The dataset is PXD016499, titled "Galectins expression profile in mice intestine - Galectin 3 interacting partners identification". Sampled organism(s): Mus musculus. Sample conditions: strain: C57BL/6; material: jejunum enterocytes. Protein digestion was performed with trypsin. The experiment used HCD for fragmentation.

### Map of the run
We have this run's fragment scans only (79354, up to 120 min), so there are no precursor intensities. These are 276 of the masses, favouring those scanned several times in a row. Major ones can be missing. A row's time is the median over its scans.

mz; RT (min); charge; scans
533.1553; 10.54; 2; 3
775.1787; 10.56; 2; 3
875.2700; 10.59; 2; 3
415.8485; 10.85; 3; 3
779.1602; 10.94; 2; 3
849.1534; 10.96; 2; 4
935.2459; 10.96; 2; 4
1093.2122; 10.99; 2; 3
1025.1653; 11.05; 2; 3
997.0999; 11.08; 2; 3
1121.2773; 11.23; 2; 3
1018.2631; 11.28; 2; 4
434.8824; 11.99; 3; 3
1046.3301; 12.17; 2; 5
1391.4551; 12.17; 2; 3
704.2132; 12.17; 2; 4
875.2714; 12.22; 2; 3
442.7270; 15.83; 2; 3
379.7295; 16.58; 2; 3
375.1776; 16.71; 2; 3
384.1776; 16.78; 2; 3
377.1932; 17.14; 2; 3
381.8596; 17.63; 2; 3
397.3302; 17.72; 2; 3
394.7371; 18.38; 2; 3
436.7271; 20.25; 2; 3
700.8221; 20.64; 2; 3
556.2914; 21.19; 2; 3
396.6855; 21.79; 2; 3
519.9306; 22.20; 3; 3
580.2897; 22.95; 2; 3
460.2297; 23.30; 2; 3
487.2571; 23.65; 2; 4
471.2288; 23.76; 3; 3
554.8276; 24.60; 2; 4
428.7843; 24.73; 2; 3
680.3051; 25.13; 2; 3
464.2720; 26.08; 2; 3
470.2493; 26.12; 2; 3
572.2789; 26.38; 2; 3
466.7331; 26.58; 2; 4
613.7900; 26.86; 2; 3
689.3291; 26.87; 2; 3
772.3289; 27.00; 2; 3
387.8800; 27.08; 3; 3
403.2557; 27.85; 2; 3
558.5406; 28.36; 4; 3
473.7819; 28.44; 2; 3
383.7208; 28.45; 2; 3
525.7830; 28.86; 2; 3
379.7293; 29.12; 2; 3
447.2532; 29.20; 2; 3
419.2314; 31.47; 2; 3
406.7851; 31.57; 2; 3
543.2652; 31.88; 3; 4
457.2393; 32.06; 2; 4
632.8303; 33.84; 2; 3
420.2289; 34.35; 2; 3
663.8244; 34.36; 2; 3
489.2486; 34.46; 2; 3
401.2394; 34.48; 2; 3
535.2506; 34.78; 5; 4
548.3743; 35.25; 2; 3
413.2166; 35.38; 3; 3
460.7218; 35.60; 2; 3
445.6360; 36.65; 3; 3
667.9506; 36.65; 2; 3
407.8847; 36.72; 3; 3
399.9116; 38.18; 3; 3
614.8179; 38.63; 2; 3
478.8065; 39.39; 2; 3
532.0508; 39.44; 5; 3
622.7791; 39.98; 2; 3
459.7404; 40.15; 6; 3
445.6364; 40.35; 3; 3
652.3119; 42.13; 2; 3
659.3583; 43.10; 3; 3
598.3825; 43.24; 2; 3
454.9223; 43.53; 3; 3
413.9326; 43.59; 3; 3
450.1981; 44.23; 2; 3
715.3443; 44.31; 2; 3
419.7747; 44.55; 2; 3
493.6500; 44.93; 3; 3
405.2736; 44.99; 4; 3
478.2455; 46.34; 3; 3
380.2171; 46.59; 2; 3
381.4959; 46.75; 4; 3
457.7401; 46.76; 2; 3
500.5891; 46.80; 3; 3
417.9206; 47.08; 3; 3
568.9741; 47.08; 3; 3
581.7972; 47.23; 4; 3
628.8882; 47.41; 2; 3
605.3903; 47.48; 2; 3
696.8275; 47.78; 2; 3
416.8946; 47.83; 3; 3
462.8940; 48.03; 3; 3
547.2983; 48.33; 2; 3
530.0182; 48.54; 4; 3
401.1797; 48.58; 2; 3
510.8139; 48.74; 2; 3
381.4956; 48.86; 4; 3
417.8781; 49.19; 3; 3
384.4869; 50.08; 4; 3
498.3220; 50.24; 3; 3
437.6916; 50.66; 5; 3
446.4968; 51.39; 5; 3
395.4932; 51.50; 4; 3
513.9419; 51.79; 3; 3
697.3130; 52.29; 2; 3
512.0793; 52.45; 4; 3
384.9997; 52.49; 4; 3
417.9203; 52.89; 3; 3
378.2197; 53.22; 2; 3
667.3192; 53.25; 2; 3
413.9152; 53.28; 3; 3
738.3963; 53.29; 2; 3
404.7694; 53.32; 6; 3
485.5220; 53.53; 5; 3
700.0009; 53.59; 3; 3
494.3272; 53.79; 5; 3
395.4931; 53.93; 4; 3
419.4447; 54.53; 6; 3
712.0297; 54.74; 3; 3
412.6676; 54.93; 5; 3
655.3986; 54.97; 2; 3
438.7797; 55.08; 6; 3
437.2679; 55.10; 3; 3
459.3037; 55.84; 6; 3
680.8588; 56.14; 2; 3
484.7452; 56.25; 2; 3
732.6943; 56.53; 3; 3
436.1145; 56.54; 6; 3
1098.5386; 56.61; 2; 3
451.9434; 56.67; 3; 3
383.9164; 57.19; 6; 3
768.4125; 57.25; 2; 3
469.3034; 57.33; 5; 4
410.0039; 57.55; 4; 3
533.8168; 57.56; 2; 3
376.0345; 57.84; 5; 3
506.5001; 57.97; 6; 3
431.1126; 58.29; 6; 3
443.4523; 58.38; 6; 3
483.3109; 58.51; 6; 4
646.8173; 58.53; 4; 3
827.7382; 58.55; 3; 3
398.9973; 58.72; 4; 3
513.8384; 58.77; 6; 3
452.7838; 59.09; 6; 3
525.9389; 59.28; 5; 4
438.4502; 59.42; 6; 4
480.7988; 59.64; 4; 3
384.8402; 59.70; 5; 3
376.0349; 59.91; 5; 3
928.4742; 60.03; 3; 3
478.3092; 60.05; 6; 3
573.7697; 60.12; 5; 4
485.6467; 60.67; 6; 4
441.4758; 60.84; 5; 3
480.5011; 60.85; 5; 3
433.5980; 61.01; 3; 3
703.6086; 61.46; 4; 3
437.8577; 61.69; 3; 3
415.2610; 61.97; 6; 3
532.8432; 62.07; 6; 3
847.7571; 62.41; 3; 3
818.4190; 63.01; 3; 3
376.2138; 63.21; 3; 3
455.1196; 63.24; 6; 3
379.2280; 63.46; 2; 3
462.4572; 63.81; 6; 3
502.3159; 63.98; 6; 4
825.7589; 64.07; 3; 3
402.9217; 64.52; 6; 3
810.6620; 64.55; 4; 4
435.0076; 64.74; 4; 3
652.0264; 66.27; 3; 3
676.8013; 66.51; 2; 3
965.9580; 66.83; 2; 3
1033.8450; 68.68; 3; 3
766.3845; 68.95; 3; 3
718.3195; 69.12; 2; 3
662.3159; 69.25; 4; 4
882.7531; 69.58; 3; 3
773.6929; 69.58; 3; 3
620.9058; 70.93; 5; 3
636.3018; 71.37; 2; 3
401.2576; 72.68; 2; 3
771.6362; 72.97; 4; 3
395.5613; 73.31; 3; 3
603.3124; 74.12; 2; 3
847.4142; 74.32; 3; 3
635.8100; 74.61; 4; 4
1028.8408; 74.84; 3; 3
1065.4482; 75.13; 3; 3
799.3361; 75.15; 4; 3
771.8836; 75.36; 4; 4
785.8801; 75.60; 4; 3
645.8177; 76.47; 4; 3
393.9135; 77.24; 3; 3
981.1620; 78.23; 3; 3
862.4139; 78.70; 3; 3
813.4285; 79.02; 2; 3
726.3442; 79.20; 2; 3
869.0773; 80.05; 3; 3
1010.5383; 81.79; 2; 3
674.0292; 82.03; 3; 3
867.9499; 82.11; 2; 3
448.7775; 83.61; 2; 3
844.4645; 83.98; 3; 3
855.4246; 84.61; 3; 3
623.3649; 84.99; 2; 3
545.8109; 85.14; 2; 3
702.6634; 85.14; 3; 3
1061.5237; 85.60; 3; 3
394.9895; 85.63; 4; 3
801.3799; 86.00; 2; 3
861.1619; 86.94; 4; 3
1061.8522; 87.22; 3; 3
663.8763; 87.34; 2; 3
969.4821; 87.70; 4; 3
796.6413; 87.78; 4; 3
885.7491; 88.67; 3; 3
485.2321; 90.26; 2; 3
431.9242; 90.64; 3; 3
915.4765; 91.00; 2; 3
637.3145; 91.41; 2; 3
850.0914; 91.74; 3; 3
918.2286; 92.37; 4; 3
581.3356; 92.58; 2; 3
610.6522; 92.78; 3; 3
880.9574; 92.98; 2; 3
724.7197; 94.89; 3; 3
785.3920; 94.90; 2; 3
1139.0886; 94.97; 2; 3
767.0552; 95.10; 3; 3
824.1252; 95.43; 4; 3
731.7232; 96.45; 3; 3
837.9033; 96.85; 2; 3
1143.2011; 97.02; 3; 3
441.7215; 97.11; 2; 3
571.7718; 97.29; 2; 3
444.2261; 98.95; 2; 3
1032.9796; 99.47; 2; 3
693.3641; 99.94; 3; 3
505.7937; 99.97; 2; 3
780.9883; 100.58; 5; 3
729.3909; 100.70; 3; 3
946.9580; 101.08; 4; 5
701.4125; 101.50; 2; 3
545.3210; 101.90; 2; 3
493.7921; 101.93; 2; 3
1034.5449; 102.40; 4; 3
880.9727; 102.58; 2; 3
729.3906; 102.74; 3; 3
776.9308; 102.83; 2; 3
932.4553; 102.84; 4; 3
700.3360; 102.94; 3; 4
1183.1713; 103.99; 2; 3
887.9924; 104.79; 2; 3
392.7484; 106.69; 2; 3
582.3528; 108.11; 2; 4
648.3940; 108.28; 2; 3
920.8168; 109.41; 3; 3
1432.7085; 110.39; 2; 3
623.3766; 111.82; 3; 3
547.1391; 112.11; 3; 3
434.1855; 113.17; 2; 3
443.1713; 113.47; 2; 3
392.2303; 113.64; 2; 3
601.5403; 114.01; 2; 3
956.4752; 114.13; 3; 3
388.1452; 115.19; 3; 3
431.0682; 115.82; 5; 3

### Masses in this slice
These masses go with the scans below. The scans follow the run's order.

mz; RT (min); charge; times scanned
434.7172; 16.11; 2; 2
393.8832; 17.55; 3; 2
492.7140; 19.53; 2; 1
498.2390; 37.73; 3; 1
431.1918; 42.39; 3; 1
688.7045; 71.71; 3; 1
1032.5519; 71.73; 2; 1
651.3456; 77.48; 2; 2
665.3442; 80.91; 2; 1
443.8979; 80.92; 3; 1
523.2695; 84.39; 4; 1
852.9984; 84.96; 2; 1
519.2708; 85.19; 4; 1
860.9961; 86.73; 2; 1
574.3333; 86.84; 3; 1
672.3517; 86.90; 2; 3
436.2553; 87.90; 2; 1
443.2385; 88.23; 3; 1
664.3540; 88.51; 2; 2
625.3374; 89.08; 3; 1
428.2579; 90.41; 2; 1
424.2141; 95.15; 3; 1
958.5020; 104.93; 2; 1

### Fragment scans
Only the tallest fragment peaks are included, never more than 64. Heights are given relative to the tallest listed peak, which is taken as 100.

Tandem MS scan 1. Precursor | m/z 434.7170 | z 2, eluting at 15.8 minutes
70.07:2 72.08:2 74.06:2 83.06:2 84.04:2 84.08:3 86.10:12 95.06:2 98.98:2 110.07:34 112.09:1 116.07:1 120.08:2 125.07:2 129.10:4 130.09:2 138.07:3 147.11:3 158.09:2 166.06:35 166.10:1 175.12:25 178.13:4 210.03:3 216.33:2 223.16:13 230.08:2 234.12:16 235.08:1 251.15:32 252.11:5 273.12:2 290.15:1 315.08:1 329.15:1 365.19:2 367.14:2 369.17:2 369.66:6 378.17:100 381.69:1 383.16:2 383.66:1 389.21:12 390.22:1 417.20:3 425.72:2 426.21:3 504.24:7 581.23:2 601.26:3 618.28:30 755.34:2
Possible identities:
* IHNDVDR - very high
Peaks accounted for: imm V 72.08, imm L/I 86.10, imm H 110.07, imm R-NH3 112.09, y1-NH3 158.09, y1 175.12, a2 223.16, internal-ND 230.08, b2 251.15, internal-HN 252.11, y2-NH3 273.12, y2 290.15, internal-NDV 329.15, b3 365.19, internal-HND 367.14, y6-H2O(2+) 369.17, y6-NH3(2+) 369.66, y6(2+) 378.17, y3 389.21, precursor-H2O(2+) 425.72, precursor-NH3(2+) 426.21, y4 504.24, y5-NH3 601.26, y5 618.28, y6 755.34

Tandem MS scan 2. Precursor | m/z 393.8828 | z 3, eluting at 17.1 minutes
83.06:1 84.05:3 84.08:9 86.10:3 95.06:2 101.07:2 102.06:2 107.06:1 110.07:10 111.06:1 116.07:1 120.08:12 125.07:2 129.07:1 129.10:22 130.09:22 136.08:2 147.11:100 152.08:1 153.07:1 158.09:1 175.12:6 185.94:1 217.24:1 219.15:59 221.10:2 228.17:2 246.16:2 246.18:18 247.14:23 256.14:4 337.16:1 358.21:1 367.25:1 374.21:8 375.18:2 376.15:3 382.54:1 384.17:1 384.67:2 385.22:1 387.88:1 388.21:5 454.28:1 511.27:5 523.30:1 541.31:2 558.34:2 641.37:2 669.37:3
Possible identities:
* [+26.0157]-RALSSQHQAR - very low
Peaks accounted for: imm Q-NH3 84.05, imm L/I 86.10, imm Q 101.07, imm H 110.07, y1-NH3 158.09, y1 175.12, y2 246.16, y4(2+) 256.14, b3 367.25, y3 374.21, precursor-H2O(3+) 387.88, precursor-NH3(3+) 388.21, b4 454.28, y4 511.27, b5-H2O 523.30, b5 541.31, a6 641.37, b6 669.37

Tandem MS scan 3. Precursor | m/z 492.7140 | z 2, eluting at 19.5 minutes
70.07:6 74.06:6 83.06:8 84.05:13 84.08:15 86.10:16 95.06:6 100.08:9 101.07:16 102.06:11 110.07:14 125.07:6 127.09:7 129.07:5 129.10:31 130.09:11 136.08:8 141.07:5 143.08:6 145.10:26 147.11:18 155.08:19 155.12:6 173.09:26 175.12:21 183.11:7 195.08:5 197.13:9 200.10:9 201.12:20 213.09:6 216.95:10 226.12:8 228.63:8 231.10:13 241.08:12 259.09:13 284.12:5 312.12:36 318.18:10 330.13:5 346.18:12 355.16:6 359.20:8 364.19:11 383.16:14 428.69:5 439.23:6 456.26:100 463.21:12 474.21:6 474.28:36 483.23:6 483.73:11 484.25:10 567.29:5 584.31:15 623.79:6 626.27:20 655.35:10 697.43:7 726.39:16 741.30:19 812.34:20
Possible identities:
* ATADYC[+57.0215]QR - very high
Peaks accounted for: imm T 74.06, imm Q-NH3 84.05, imm Q 101.07, imm Y 136.08, a2 145.10, b2-H2O 155.08, b2 173.09, y1 175.12, b3-H2O 226.12, y3 463.21, y4 626.27, y5 741.30, y6 812.34

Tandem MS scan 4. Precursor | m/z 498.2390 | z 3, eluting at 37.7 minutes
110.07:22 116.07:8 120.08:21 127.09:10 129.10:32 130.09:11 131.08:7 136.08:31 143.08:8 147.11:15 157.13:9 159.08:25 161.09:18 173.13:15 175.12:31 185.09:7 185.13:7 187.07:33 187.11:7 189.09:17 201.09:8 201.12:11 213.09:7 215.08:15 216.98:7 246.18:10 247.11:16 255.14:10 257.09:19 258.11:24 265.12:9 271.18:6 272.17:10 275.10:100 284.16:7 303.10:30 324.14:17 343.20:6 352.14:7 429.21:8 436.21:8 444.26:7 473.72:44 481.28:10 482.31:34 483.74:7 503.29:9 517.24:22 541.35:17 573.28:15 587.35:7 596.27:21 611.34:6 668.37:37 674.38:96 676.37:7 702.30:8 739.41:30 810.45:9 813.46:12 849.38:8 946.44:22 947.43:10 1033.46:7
Possible identities:
* TSLSASPFEHSSSR - very high
Peaks accounted for: imm H 110.07, imm F 120.08, a2 161.09, y1 175.12, b2 189.09, b3-H2O 284.16, y4 436.21, y8(2+) 473.72, y9(2+) 517.24, y5 573.28, y11(2+) 596.27, y7 849.38, y8 946.44, y9 1033.46

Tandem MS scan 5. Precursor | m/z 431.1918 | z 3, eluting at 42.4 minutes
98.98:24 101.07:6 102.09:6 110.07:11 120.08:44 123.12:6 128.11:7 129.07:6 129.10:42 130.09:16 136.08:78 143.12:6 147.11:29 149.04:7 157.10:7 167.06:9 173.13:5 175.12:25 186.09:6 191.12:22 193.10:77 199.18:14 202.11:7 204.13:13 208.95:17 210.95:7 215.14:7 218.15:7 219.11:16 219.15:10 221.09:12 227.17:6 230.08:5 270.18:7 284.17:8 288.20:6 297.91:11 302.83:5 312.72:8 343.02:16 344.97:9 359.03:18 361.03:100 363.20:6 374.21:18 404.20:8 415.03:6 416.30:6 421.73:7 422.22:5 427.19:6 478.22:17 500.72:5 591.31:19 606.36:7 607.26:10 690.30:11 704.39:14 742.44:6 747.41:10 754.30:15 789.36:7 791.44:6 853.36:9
Possible identities:
* GYAFVM[+15.9949]YC[+57.0215]HK - very high
Peaks accounted for: imm H 110.07, imm F 120.08, y1-H2O 129.10, y1-NH3 130.09, imm Y 136.08, y1 147.11, a2 193.10, b2 221.09, y2 284.17, y6(2+) 427.19, y7(2+) 500.72, y4 607.26, y5-CH4SO 690.30, y5 754.30, y6-CH4SO 789.36, y6 853.36

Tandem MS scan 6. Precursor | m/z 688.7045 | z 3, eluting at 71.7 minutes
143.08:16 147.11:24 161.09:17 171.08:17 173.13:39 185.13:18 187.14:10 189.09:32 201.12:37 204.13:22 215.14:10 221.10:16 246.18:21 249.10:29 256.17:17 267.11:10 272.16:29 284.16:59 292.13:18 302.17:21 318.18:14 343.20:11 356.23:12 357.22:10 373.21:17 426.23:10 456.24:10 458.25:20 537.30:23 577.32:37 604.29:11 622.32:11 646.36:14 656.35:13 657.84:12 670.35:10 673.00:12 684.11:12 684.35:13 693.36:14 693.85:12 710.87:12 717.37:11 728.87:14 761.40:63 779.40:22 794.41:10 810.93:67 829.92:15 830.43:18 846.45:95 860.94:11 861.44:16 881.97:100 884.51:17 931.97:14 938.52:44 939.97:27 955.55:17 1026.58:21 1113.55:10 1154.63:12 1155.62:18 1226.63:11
Possible identities:
* STLAAVTEERDQLLYQVK - very high
Peaks accounted for: internal-AA 143.08, y1 147.11, a2 161.09, b2-H2O 171.08, internal-LA 185.13, internal-TL-CO 187.14, b2 189.09, internal-TL 215.14, y2 246.18, internal-LAA 256.17, b3-H2O 284.16, internal-YQ 292.13, b3 302.17, y3-NH3 357.22, b4 373.21, b5-H2O 426.23, y4 537.30, y10(2+) 646.36, y11(2+) 710.87, y12(2+) 761.40, y13(2+) 810.93, y14(2+) 846.45, y15(2+) 881.97, y16(2+) 938.52
Probable co-eluting peptide: SLAAYTAAC[+57.0215]QAAGAAVKPWR, 3+, precursor 688.35. Ions: b2 201.12, b3 272.16, b4 343.20, y3 458.25, y8 884.51, y9 955.55, y10 1026.58

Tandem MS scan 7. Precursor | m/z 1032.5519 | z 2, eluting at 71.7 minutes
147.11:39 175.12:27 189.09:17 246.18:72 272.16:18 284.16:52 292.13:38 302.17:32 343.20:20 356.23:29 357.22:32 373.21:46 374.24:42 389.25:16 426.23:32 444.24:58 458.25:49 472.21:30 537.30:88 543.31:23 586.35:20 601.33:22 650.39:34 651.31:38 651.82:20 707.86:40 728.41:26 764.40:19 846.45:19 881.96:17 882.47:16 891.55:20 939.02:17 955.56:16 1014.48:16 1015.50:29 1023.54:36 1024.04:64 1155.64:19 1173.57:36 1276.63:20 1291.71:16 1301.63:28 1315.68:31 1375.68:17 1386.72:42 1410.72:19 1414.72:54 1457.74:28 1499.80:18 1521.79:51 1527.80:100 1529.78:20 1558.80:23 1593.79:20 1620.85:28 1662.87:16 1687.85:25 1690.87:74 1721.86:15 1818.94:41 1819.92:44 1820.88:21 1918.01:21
Same neutral mass as scan 6, in a different charge state and at about the same time. Recurring here: that scan's b2, b3, b4, y1, y2, y4, y14(2+) and y15(2+).
Possible identities:
* STLAAVTEERDQLLYQVK - very high
Peaks accounted for: y1 147.11, b2 189.09, y2 246.18, internal-AVT 272.16, b3-H2O 284.16, internal-YQ 292.13, b3 302.17, internal-AAVT 343.20, y3-H2O 356.23, y3-NH3 357.22, b4 373.21, y3 374.24, b5-H2O 426.23, b5 444.24, y4 537.30, b6 543.31, y5 650.39, b13(2+) 707.86, b14(2+) 764.40, y14(2+) 846.45, y15(2+) 881.96, precursor-H2O(2+) 1023.54, precursor-NH3(2+) 1024.04, b11 1173.57, y10 1291.71, b12 1301.63, a13 1386.72, b13 1414.72, a14 1499.80, y12 1521.79, b14 1527.80, y13 1620.85, a15 1662.87, b15 1690.87, b16 1818.94, b17 1918.01

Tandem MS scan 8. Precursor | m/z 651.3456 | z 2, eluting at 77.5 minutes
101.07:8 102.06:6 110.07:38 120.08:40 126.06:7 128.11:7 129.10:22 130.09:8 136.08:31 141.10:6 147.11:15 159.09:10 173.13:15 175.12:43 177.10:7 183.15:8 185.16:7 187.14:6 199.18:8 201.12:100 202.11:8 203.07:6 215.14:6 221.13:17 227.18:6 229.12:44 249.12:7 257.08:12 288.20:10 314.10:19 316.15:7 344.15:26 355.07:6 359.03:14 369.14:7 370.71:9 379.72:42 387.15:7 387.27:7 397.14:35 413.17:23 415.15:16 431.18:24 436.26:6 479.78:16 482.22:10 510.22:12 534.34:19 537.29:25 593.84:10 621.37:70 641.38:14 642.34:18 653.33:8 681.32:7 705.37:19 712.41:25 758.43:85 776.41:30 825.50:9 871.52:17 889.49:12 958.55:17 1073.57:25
Possible identities:
* DLDSLHSFVLR - very high
Peaks accounted for: imm H 110.07, imm F 120.08, y1 175.12, a2 201.12, internal-DS 203.07, b2 229.12, y2 288.20, a3 316.15, b3 344.15, y6-H2O(2+) 370.71, y6(2+) 379.72, y3 387.27, b4-H2O 413.17, b4 431.18, y7(2+) 436.26, y8(2+) 479.78, y4 534.34, y9(2+) 537.29, y10(2+) 593.84, y5 621.37, precursor-H2O(2+) 642.34, a6 653.33, b6 681.32, y6 758.43, y7 871.52, y8 958.55, y9 1073.57

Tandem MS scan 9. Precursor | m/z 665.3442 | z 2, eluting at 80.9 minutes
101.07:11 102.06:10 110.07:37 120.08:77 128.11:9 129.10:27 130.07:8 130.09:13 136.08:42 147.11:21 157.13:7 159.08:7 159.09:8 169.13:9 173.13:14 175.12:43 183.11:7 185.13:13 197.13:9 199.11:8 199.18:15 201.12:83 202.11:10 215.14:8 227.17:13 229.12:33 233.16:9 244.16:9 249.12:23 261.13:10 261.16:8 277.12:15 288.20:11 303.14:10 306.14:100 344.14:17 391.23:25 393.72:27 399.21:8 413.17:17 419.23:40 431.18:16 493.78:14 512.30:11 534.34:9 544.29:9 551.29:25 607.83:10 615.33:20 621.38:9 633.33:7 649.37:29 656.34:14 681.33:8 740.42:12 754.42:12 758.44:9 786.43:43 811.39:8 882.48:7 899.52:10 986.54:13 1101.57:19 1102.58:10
Relative to scan 8, this peptide measures about 28.00 Da heavier. Recurring here: scan 8's b2, b3, b4, y1, y2 and y4. Shifted by that mass, divided by the ion's charge: scan 8's y5 to 649.37, y6 to 786.43, y6(2+) to 393.72, y7 to 899.52, y8 to 986.54.
Possible identities:
* DLDSLHS[+27.9949]FVLR - high
Peaks accounted for: imm H 110.07, imm F 120.08, y1 175.12, a2 201.12, b2 229.12, y2 288.20, b3 344.14, y6(2+) 393.72, b4-H2O 413.17, b4 431.18, y8(2+) 493.78, y4 534.34, y9(2+) 551.29, y10(2+) 607.83, y5 649.37, precursor-H2O(2+) 656.34, y6 786.43, y7-NH3 882.48, y7 899.52, y8 986.54, y9 1101.57

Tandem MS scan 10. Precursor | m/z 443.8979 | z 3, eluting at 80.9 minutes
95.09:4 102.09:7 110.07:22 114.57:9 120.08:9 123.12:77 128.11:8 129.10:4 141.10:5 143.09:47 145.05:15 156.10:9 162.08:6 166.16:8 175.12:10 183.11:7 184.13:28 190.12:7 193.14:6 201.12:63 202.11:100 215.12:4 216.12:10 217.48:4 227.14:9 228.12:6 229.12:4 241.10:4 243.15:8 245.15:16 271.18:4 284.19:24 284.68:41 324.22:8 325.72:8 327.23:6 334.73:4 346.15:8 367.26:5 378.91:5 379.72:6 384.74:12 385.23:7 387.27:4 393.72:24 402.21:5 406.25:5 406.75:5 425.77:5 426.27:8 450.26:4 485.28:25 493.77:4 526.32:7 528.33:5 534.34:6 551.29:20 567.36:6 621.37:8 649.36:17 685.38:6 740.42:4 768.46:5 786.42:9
Same neutral mass as scan 9, in a different charge state and at about the same time. Recurring here: that scan's b2, y1, y4, y5, y6, y6(2+), y8(2+) and y9(2+).
Possible identities:
* DLDSLHS[+27.9949]FVLR - high
Peaks accounted for: imm H 110.07, imm F 120.08, y1 175.12, a2 201.12, b2 229.12, y2-NH3 271.18, y3 387.27, y6(2+) 393.72, y7(2+) 450.26, y8(2+) 493.77, y4 534.34, y9(2+) 551.29, y5 649.36, y6 786.42

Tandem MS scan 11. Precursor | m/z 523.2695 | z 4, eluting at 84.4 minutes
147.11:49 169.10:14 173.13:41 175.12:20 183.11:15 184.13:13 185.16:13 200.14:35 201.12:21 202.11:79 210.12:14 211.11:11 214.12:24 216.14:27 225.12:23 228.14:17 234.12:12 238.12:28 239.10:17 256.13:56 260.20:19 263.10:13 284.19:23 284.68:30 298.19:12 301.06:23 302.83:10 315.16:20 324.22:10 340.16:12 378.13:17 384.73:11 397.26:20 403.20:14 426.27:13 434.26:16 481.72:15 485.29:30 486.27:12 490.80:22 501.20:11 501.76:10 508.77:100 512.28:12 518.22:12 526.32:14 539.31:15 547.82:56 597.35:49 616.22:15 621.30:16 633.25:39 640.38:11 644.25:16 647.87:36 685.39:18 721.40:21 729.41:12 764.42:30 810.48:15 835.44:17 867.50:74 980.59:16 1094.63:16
Possible identities:
* [+42.0106]-VNFDDYTVNLGGLKDHIK - moderate
Peaks accounted for: y1 147.11, internal-TV-CO 173.13, internal-TV-H2O 183.11, internal-TV 201.12, internal-VN 214.12, a2 228.14, b2-H2O 238.12, b2-NH3 239.10, b2 256.13, y2 260.20, internal-FD 263.10, internal-TVN 315.16, internal-FDD 378.13, y3 397.26, b3 403.20, y8(2+) 434.26, y9(2+) 490.80, b4-NH3 501.20, y4 512.28, b4 518.22, y10(2+) 547.82, y11(2+) 597.35, b5-NH3 616.22, b5 633.25, y5 640.38, y12(2+) 647.87, y13(2+) 729.41, y7 810.48, y8 867.50, y9 980.59, y10 1094.63

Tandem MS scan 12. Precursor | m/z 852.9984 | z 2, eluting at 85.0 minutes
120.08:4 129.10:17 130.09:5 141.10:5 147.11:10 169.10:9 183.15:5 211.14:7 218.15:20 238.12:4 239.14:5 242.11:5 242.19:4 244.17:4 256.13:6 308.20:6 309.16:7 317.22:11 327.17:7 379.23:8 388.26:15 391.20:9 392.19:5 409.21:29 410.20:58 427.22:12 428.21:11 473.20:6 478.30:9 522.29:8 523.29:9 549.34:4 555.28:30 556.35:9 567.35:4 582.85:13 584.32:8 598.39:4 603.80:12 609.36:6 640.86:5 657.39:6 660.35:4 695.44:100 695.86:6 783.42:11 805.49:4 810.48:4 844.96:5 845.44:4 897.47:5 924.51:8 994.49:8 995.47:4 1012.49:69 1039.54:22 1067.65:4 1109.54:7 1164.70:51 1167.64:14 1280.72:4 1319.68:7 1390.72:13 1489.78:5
Possible identities:
* [+26.0157]-AASATLPPITVTPVVNK - high
Peaks accounted for: y1-H2O 129.10, y1-NH3 130.09, a2 141.10, y1 147.11, b2 169.10, b3-H2O 238.12, b3 256.13, internal-LPP 308.20, b4-H2O 309.16, b4 327.17, b5-H2O 410.20, b5 428.21, b6-H2O 523.29, y5 556.35, y11(2+) 582.85, internal-PPITVT 609.36, y6 657.39, y10 1067.65, y11 1164.70

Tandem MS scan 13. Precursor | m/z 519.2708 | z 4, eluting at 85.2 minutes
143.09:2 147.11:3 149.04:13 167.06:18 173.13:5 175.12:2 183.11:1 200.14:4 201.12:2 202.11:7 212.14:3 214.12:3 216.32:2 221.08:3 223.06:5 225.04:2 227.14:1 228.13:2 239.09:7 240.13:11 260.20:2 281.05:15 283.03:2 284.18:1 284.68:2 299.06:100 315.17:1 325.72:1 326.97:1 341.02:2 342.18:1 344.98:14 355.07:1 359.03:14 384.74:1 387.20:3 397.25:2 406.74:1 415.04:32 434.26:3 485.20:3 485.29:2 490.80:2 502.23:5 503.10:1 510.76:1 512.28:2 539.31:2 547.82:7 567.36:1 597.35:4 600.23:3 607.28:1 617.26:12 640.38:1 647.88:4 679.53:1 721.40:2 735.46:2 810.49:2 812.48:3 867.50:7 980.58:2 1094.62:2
Possible identities:
* [+26.0157]-VNFDDYTVNLGGLKDHIK - high
Peaks accounted for: y1 147.11, a2 212.14, internal-LGG 228.13, b2 240.13, y2 260.20, internal-TVN 315.17, b3 387.20, y3 397.25, y8(2+) 434.26, b4-NH3 485.20, y9(2+) 490.80, b4 502.23, y4 512.28, y10-NH3(2+) 539.31, y10(2+) 547.82, y11(2+) 597.35, b5-NH3 600.23, b5 617.26, y5 640.38, y12(2+) 647.88, y6-H2O 735.46, y7 810.49, y8 867.50, y9 980.58, y10 1094.62

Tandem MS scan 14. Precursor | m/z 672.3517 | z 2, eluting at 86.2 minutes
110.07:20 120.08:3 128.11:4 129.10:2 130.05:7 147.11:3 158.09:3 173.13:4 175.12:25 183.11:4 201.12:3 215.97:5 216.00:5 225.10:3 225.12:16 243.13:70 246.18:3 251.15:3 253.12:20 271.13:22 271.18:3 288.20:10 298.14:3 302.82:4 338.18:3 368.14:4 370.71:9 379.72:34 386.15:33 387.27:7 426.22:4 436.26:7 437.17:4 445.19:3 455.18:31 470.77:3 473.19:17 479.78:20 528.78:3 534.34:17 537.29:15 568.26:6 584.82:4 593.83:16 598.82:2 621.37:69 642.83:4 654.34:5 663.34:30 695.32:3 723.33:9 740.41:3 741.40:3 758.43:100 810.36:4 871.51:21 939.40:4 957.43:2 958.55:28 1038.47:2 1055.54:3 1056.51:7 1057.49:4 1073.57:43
Relative to scan 8, this peptide measures about 42.01 Da heavier. Shared peaks include scan 8's y6(2+), y7, y7(2+), y8, y8(2+), y9, y9(2+) and y10(2+). Moved by the same mass: that scan's b2 to 271.13, b3 to 386.15, b4 to 473.19, b6 to 723.33.
Possible identities:
* [+42.0106]-DLDSLHSFVLR - high
Peaks accounted for: imm H 110.07, imm F 120.08, a1 130.05, y1-NH3 158.09, internal-SL-CO 173.13, y1 175.12, internal-SL-H2O 183.11, internal-SL 201.12, internal-HS 225.10, a2 243.13, internal-LH 251.15, b2-H2O 253.12, b2 271.13, y2-NH3 271.18, y2 288.20, internal-SLH 338.18, b3-H2O 368.14, y6-H2O(2+) 370.71, y6(2+) 379.72, b3 386.15, y3 387.27, y7(2+) 436.26, a4 445.19, b4-H2O 455.18, b4 473.19, y8(2+) 479.78, y9-NH3(2+) 528.78, y4 534.34, y9(2+) 537.29, b5-H2O 568.26, y10(2+) 593.83, y5 621.37, precursor-H2O(2+) 663.34, b6 723.33, y6-NH3 741.40, y6 758.43, b7 810.36, y7 871.51, b8 957.43, y8 958.55, y9 1073.57

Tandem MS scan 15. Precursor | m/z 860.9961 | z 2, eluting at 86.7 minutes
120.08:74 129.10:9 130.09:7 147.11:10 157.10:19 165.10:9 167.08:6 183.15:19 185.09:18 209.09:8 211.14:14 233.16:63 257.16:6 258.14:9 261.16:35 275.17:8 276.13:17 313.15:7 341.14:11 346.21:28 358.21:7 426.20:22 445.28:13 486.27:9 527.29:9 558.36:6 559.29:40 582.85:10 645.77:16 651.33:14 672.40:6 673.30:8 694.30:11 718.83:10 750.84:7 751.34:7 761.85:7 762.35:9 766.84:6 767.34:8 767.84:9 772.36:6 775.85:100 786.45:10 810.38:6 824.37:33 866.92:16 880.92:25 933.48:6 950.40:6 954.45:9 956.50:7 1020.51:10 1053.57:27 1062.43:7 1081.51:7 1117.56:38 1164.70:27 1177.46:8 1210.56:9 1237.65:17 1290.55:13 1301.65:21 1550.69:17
Possible identities:
* [+42.0106]-AASATLPPITVTPVVNK - very low
Peaks accounted for: y1-H2O 129.10, y1-NH3 130.09, y1 147.11, a2 157.10, b2-H2O 167.08, b2 185.09, y2 261.16, b5-H2O 426.20, y11(2+) 582.85, y11 1164.70

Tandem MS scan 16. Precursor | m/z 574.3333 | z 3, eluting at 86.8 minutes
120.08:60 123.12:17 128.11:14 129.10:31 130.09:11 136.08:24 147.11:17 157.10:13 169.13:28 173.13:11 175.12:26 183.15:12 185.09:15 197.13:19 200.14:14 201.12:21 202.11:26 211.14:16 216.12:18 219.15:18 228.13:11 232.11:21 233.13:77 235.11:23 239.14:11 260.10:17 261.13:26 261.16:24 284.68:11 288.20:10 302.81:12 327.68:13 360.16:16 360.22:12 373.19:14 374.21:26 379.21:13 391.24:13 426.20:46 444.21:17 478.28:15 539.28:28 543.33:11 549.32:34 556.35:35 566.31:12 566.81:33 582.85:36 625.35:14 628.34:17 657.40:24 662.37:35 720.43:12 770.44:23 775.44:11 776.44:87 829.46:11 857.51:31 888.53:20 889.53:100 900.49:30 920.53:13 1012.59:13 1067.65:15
Against scan 12, the neutral mass is about 16.00 Da heavier. Shared peaks include scan 12's y1, y5, y6, y10 and y11(2+). Moved by the same mass: that scan's b2 to 185.09, b5 to 444.21.
Possible identities:
* [+42.0106]-AASATLPPITVTPVVNK - moderate
Peaks accounted for: y1-H2O 129.10, y1-NH3 130.09, y1 147.11, a2 157.10, b2 185.09, y2 261.16, y3 360.22, b5-H2O 426.20, b5 444.21, b6-H2O 539.28, y5 556.35, y11(2+) 582.85, y6 657.40, y8 857.51, y10 1067.65

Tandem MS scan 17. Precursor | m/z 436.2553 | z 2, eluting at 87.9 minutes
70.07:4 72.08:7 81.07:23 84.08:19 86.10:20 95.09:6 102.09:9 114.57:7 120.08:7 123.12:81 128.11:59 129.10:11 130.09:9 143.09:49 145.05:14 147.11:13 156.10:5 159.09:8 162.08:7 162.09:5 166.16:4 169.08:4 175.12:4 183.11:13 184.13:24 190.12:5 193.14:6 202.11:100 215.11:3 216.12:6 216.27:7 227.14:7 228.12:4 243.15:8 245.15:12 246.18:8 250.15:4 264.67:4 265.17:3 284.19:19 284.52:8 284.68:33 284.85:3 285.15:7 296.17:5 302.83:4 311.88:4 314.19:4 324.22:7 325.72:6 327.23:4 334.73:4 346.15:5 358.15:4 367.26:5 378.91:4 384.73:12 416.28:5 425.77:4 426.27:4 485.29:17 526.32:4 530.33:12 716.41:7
Possible identities:
* [+42.0106]-LWNGLVK - moderate
Peaks accounted for: imm V 72.08, imm K-NH3 84.08, imm L/I 86.10, a1 128.11, y1-H2O 129.10, y1-NH3 130.09, y1 147.11, b1 156.10, imm W 159.09, y2 246.18, a2 314.19, internal-WNG 358.15, y4 416.28, y5 530.33, y6 716.41

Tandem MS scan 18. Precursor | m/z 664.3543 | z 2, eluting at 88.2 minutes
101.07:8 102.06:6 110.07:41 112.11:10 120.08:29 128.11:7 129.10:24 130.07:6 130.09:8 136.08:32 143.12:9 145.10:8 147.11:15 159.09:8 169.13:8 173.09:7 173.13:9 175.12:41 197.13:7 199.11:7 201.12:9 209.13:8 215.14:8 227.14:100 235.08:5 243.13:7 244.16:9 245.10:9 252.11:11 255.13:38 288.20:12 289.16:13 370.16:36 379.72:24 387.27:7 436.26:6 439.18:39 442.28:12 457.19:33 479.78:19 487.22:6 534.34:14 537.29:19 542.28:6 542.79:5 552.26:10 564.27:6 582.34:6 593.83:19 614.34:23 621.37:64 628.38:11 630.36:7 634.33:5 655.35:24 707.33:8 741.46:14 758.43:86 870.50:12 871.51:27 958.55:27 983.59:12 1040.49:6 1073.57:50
Compared with scan 8, the neutral mass is about 26.02 Da heavier. Recurring here: that scan's y6(2+), y7, y7(2+), y8, y8(2+), y9, y9(2+) and y10(2+). Moved by the same mass: that scan's b2 to 255.13, b3 to 370.16, b4 to 457.19, b6 to 707.33.
Possible identities:
* [+26.0157]-DLDSLHSFVLR - high
Peaks accounted for: imm H 110.07, imm F 120.08, internal-SL-CO 173.13, y1 175.12, internal-SL 201.12, a2 227.14, b2 255.13, y2 288.20, b3 370.16, y6(2+) 379.72, y3 387.27, y7(2+) 436.26, b4-H2O 439.18, b4 457.19, y8(2+) 479.78, y4 534.34, y9(2+) 537.29, b5-H2O 552.26, y10(2+) 593.83, y5 621.37, precursor-H2O(2+) 655.35, b6 707.33, y6 758.43, y7 871.51, y8 958.55, y9 1073.57

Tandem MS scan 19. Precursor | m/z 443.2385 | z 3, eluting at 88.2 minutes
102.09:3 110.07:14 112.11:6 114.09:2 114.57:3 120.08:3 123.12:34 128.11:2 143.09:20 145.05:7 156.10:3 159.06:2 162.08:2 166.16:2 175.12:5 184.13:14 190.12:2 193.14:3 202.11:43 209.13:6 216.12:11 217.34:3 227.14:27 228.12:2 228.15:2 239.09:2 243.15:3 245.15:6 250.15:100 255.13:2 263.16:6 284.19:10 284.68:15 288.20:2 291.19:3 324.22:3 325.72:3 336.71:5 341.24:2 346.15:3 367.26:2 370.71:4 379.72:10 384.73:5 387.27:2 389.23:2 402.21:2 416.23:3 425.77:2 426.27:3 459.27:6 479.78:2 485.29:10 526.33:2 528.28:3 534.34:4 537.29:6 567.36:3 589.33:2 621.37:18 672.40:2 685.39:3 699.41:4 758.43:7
The same neutral mass as scan 18, in a different charge state and at about the same time. Shared peaks include that scan's y2, y3, y4, y5, y6, y6(2+), y8(2+) and y9(2+).
Possible identities:
* [+26.0157]-DLDSLHSFVLR - moderate
Peaks accounted for: imm H 110.07, imm F 120.08, y1 175.12, a2 227.14, b2 255.13, y2 288.20, y6-H2O(2+) 370.71, y6(2+) 379.72, y3 387.27, y8(2+) 479.78, y4 534.34, y9(2+) 537.29, y5 621.37, y6 758.43

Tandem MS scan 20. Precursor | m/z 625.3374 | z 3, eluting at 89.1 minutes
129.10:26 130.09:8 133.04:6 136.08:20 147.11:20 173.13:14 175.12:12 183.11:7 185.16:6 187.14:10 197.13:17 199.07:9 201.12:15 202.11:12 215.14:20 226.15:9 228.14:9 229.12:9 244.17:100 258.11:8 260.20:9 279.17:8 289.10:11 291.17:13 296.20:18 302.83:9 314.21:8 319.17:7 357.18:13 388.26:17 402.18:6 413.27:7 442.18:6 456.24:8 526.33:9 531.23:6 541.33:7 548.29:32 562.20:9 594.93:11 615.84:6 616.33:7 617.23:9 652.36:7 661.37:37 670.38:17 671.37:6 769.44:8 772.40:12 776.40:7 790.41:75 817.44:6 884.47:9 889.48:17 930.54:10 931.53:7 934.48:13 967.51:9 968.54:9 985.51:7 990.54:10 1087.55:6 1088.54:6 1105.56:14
Possible identities:
* ITVVQEVDTVEIC[+57.0215]GALK - very high
Peaks accounted for: y1-H2O 129.10, y1-NH3 130.09, imm C(cam) 133.04, y1 147.11, internal-TV-CO 173.13, internal-TV-H2O 183.11, a2 187.14, b2-H2O 197.13, internal-TV 201.12, b2 215.14, internal-VQ 228.14, internal-EV 229.12, internal-QE 258.11, y2 260.20, internal-C[+57.0215]GA 289.10, b3-H2O 296.20, b3 314.21, internal-VQE 357.18, y4 388.26, internal-IC[+57.0215]GA 402.18, b4 413.27, internal-VVQE 456.24, b5 541.33, y5 548.29, y6 661.37, b6 670.38, b7 769.44, y7-H2O 772.40, y7 790.41, b8 884.47, y8 889.48, b9-H2O 967.51, y9 990.54, y10-H2O 1087.55, y10-H2O+i 1088.54, y10 1105.56

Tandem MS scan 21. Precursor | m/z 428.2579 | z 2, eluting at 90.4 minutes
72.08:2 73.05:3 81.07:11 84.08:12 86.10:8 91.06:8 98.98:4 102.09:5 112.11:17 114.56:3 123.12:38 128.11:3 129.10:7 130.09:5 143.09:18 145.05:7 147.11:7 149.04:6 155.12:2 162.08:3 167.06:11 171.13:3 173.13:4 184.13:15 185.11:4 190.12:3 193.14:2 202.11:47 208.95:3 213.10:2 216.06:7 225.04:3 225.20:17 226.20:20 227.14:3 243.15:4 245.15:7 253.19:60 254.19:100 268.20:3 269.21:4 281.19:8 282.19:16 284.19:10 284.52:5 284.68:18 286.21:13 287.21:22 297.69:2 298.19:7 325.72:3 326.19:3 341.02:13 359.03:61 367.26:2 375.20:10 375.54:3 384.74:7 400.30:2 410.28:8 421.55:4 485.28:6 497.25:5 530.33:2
Possible identities: not identified

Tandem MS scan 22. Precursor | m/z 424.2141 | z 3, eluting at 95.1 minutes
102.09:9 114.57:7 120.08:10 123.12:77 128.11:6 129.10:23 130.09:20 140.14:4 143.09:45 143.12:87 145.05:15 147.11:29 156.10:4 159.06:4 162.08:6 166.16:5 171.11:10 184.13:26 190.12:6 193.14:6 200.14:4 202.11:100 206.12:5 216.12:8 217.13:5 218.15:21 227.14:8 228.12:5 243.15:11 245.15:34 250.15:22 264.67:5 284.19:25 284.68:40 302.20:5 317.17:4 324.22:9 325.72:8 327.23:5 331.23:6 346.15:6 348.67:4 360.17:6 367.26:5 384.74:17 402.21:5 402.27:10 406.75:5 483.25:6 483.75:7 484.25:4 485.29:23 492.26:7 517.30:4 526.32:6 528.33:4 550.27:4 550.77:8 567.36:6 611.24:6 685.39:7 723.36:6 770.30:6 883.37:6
Possible identities:
* GIDPFSLDALAK and an aluminium ion in place of three protons (+23.958 Da), position not fixed by the fragments - low
Peaks accounted for: imm F 120.08, y1-H2O 129.10, y1-NH3 130.09, a2 143.12, y1 147.11, b2 171.11, y2-H2O 200.14, y2 218.15, y3 331.23, y4 402.27, y9-H2O(2+) 484.25, y10(2+) 550.77, y7-H2O 723.36

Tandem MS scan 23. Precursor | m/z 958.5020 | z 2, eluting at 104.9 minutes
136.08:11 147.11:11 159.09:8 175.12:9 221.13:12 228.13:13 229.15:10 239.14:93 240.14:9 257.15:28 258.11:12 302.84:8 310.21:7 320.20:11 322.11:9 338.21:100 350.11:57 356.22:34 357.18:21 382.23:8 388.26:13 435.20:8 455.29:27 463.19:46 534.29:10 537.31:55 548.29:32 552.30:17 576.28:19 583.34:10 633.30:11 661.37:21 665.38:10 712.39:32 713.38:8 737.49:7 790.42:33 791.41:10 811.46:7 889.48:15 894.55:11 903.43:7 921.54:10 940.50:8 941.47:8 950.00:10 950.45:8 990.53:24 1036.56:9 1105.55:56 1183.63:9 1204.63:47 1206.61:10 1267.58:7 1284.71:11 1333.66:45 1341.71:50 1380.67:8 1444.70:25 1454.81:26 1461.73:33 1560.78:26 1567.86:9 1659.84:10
Compared with scan 20, the neutral mass is about 42.00 Da heavier. The peaks in common include scan 20's y1, y4, y5, y6, y7, y8, y9 and y10. Moved by the same mass: that scan's b5 to 583.34, b6 to 712.39, b7 to 811.46.
Possible identities:
* [+42.0106]-ITVVQEVDTVEIC[+57.0215]GALK - moderate
Peaks accounted for: y1 147.11, internal-VQ 228.13, a2 229.15, b2-H2O 239.14, b2 257.15, internal-QE 258.11, b3-H2O 338.21, b3 356.22, internal-VQE 357.18, y4 388.26, b4 455.29, y5 548.29, b5 583.34, y6 661.37, b6 712.39, y7 790.42, b7 811.46, y8 889.48, precursor-NH3(2+) 950.00, y9 990.53, y10 1105.55, y11 1204.63, y12 1333.66, y13-NH3 1444.70, y13 1461.73, y14 1560.78, y15 1659.84

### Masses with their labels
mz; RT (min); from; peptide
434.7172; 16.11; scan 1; IHNDVDR
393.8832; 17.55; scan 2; [+26.0157]-RALSSQHQAR (only a guess)
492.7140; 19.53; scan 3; ATADYC[+57.0215]QR
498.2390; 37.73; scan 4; TSLSASPFEHSSSR
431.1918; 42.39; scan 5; GYAFVM[+15.9949]YC[+57.0215]HK
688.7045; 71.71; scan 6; STLAAVTEERDQLLYQVK
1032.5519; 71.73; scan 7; STLAAVTEERDQLLYQVK
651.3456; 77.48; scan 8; DLDSLHSFVLR
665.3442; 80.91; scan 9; DLDSLHS[+27.9949]FVLR
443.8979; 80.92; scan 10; DLDSLHS[+27.9949]FVLR
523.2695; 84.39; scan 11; [+42.0106]-VNFDDYTVNLGGLKDHIK (uncertain)
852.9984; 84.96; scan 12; [+26.0157]-AASATLPPITVTPVVNK
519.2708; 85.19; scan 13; [+26.0157]-VNFDDYTVNLGGLKDHIK
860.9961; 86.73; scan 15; [+42.0106]-AASATLPPITVTPVVNK (only a guess)
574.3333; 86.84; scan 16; [+42.0106]-AASATLPPITVTPVVNK (uncertain)
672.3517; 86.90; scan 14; [+42.0106]-DLDSLHSFVLR
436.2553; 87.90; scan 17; [+42.0106]-LWNGLVK (uncertain)
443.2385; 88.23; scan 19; [+26.0157]-DLDSLHSFVLR (uncertain)
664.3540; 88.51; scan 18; [+26.0157]-DLDSLHSFVLR
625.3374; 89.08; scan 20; ITVVQEVDTVEIC[+57.0215]GALK
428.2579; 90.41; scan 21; not assigned
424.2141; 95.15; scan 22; GIDPFSLDALAK, carrying an aluminium ion in place of three protons (+23.958 Da) at an undetermined site (only a guess)
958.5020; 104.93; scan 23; [+42.0106]-ITVVQEVDTVEIC[+57.0215]GALK (uncertain)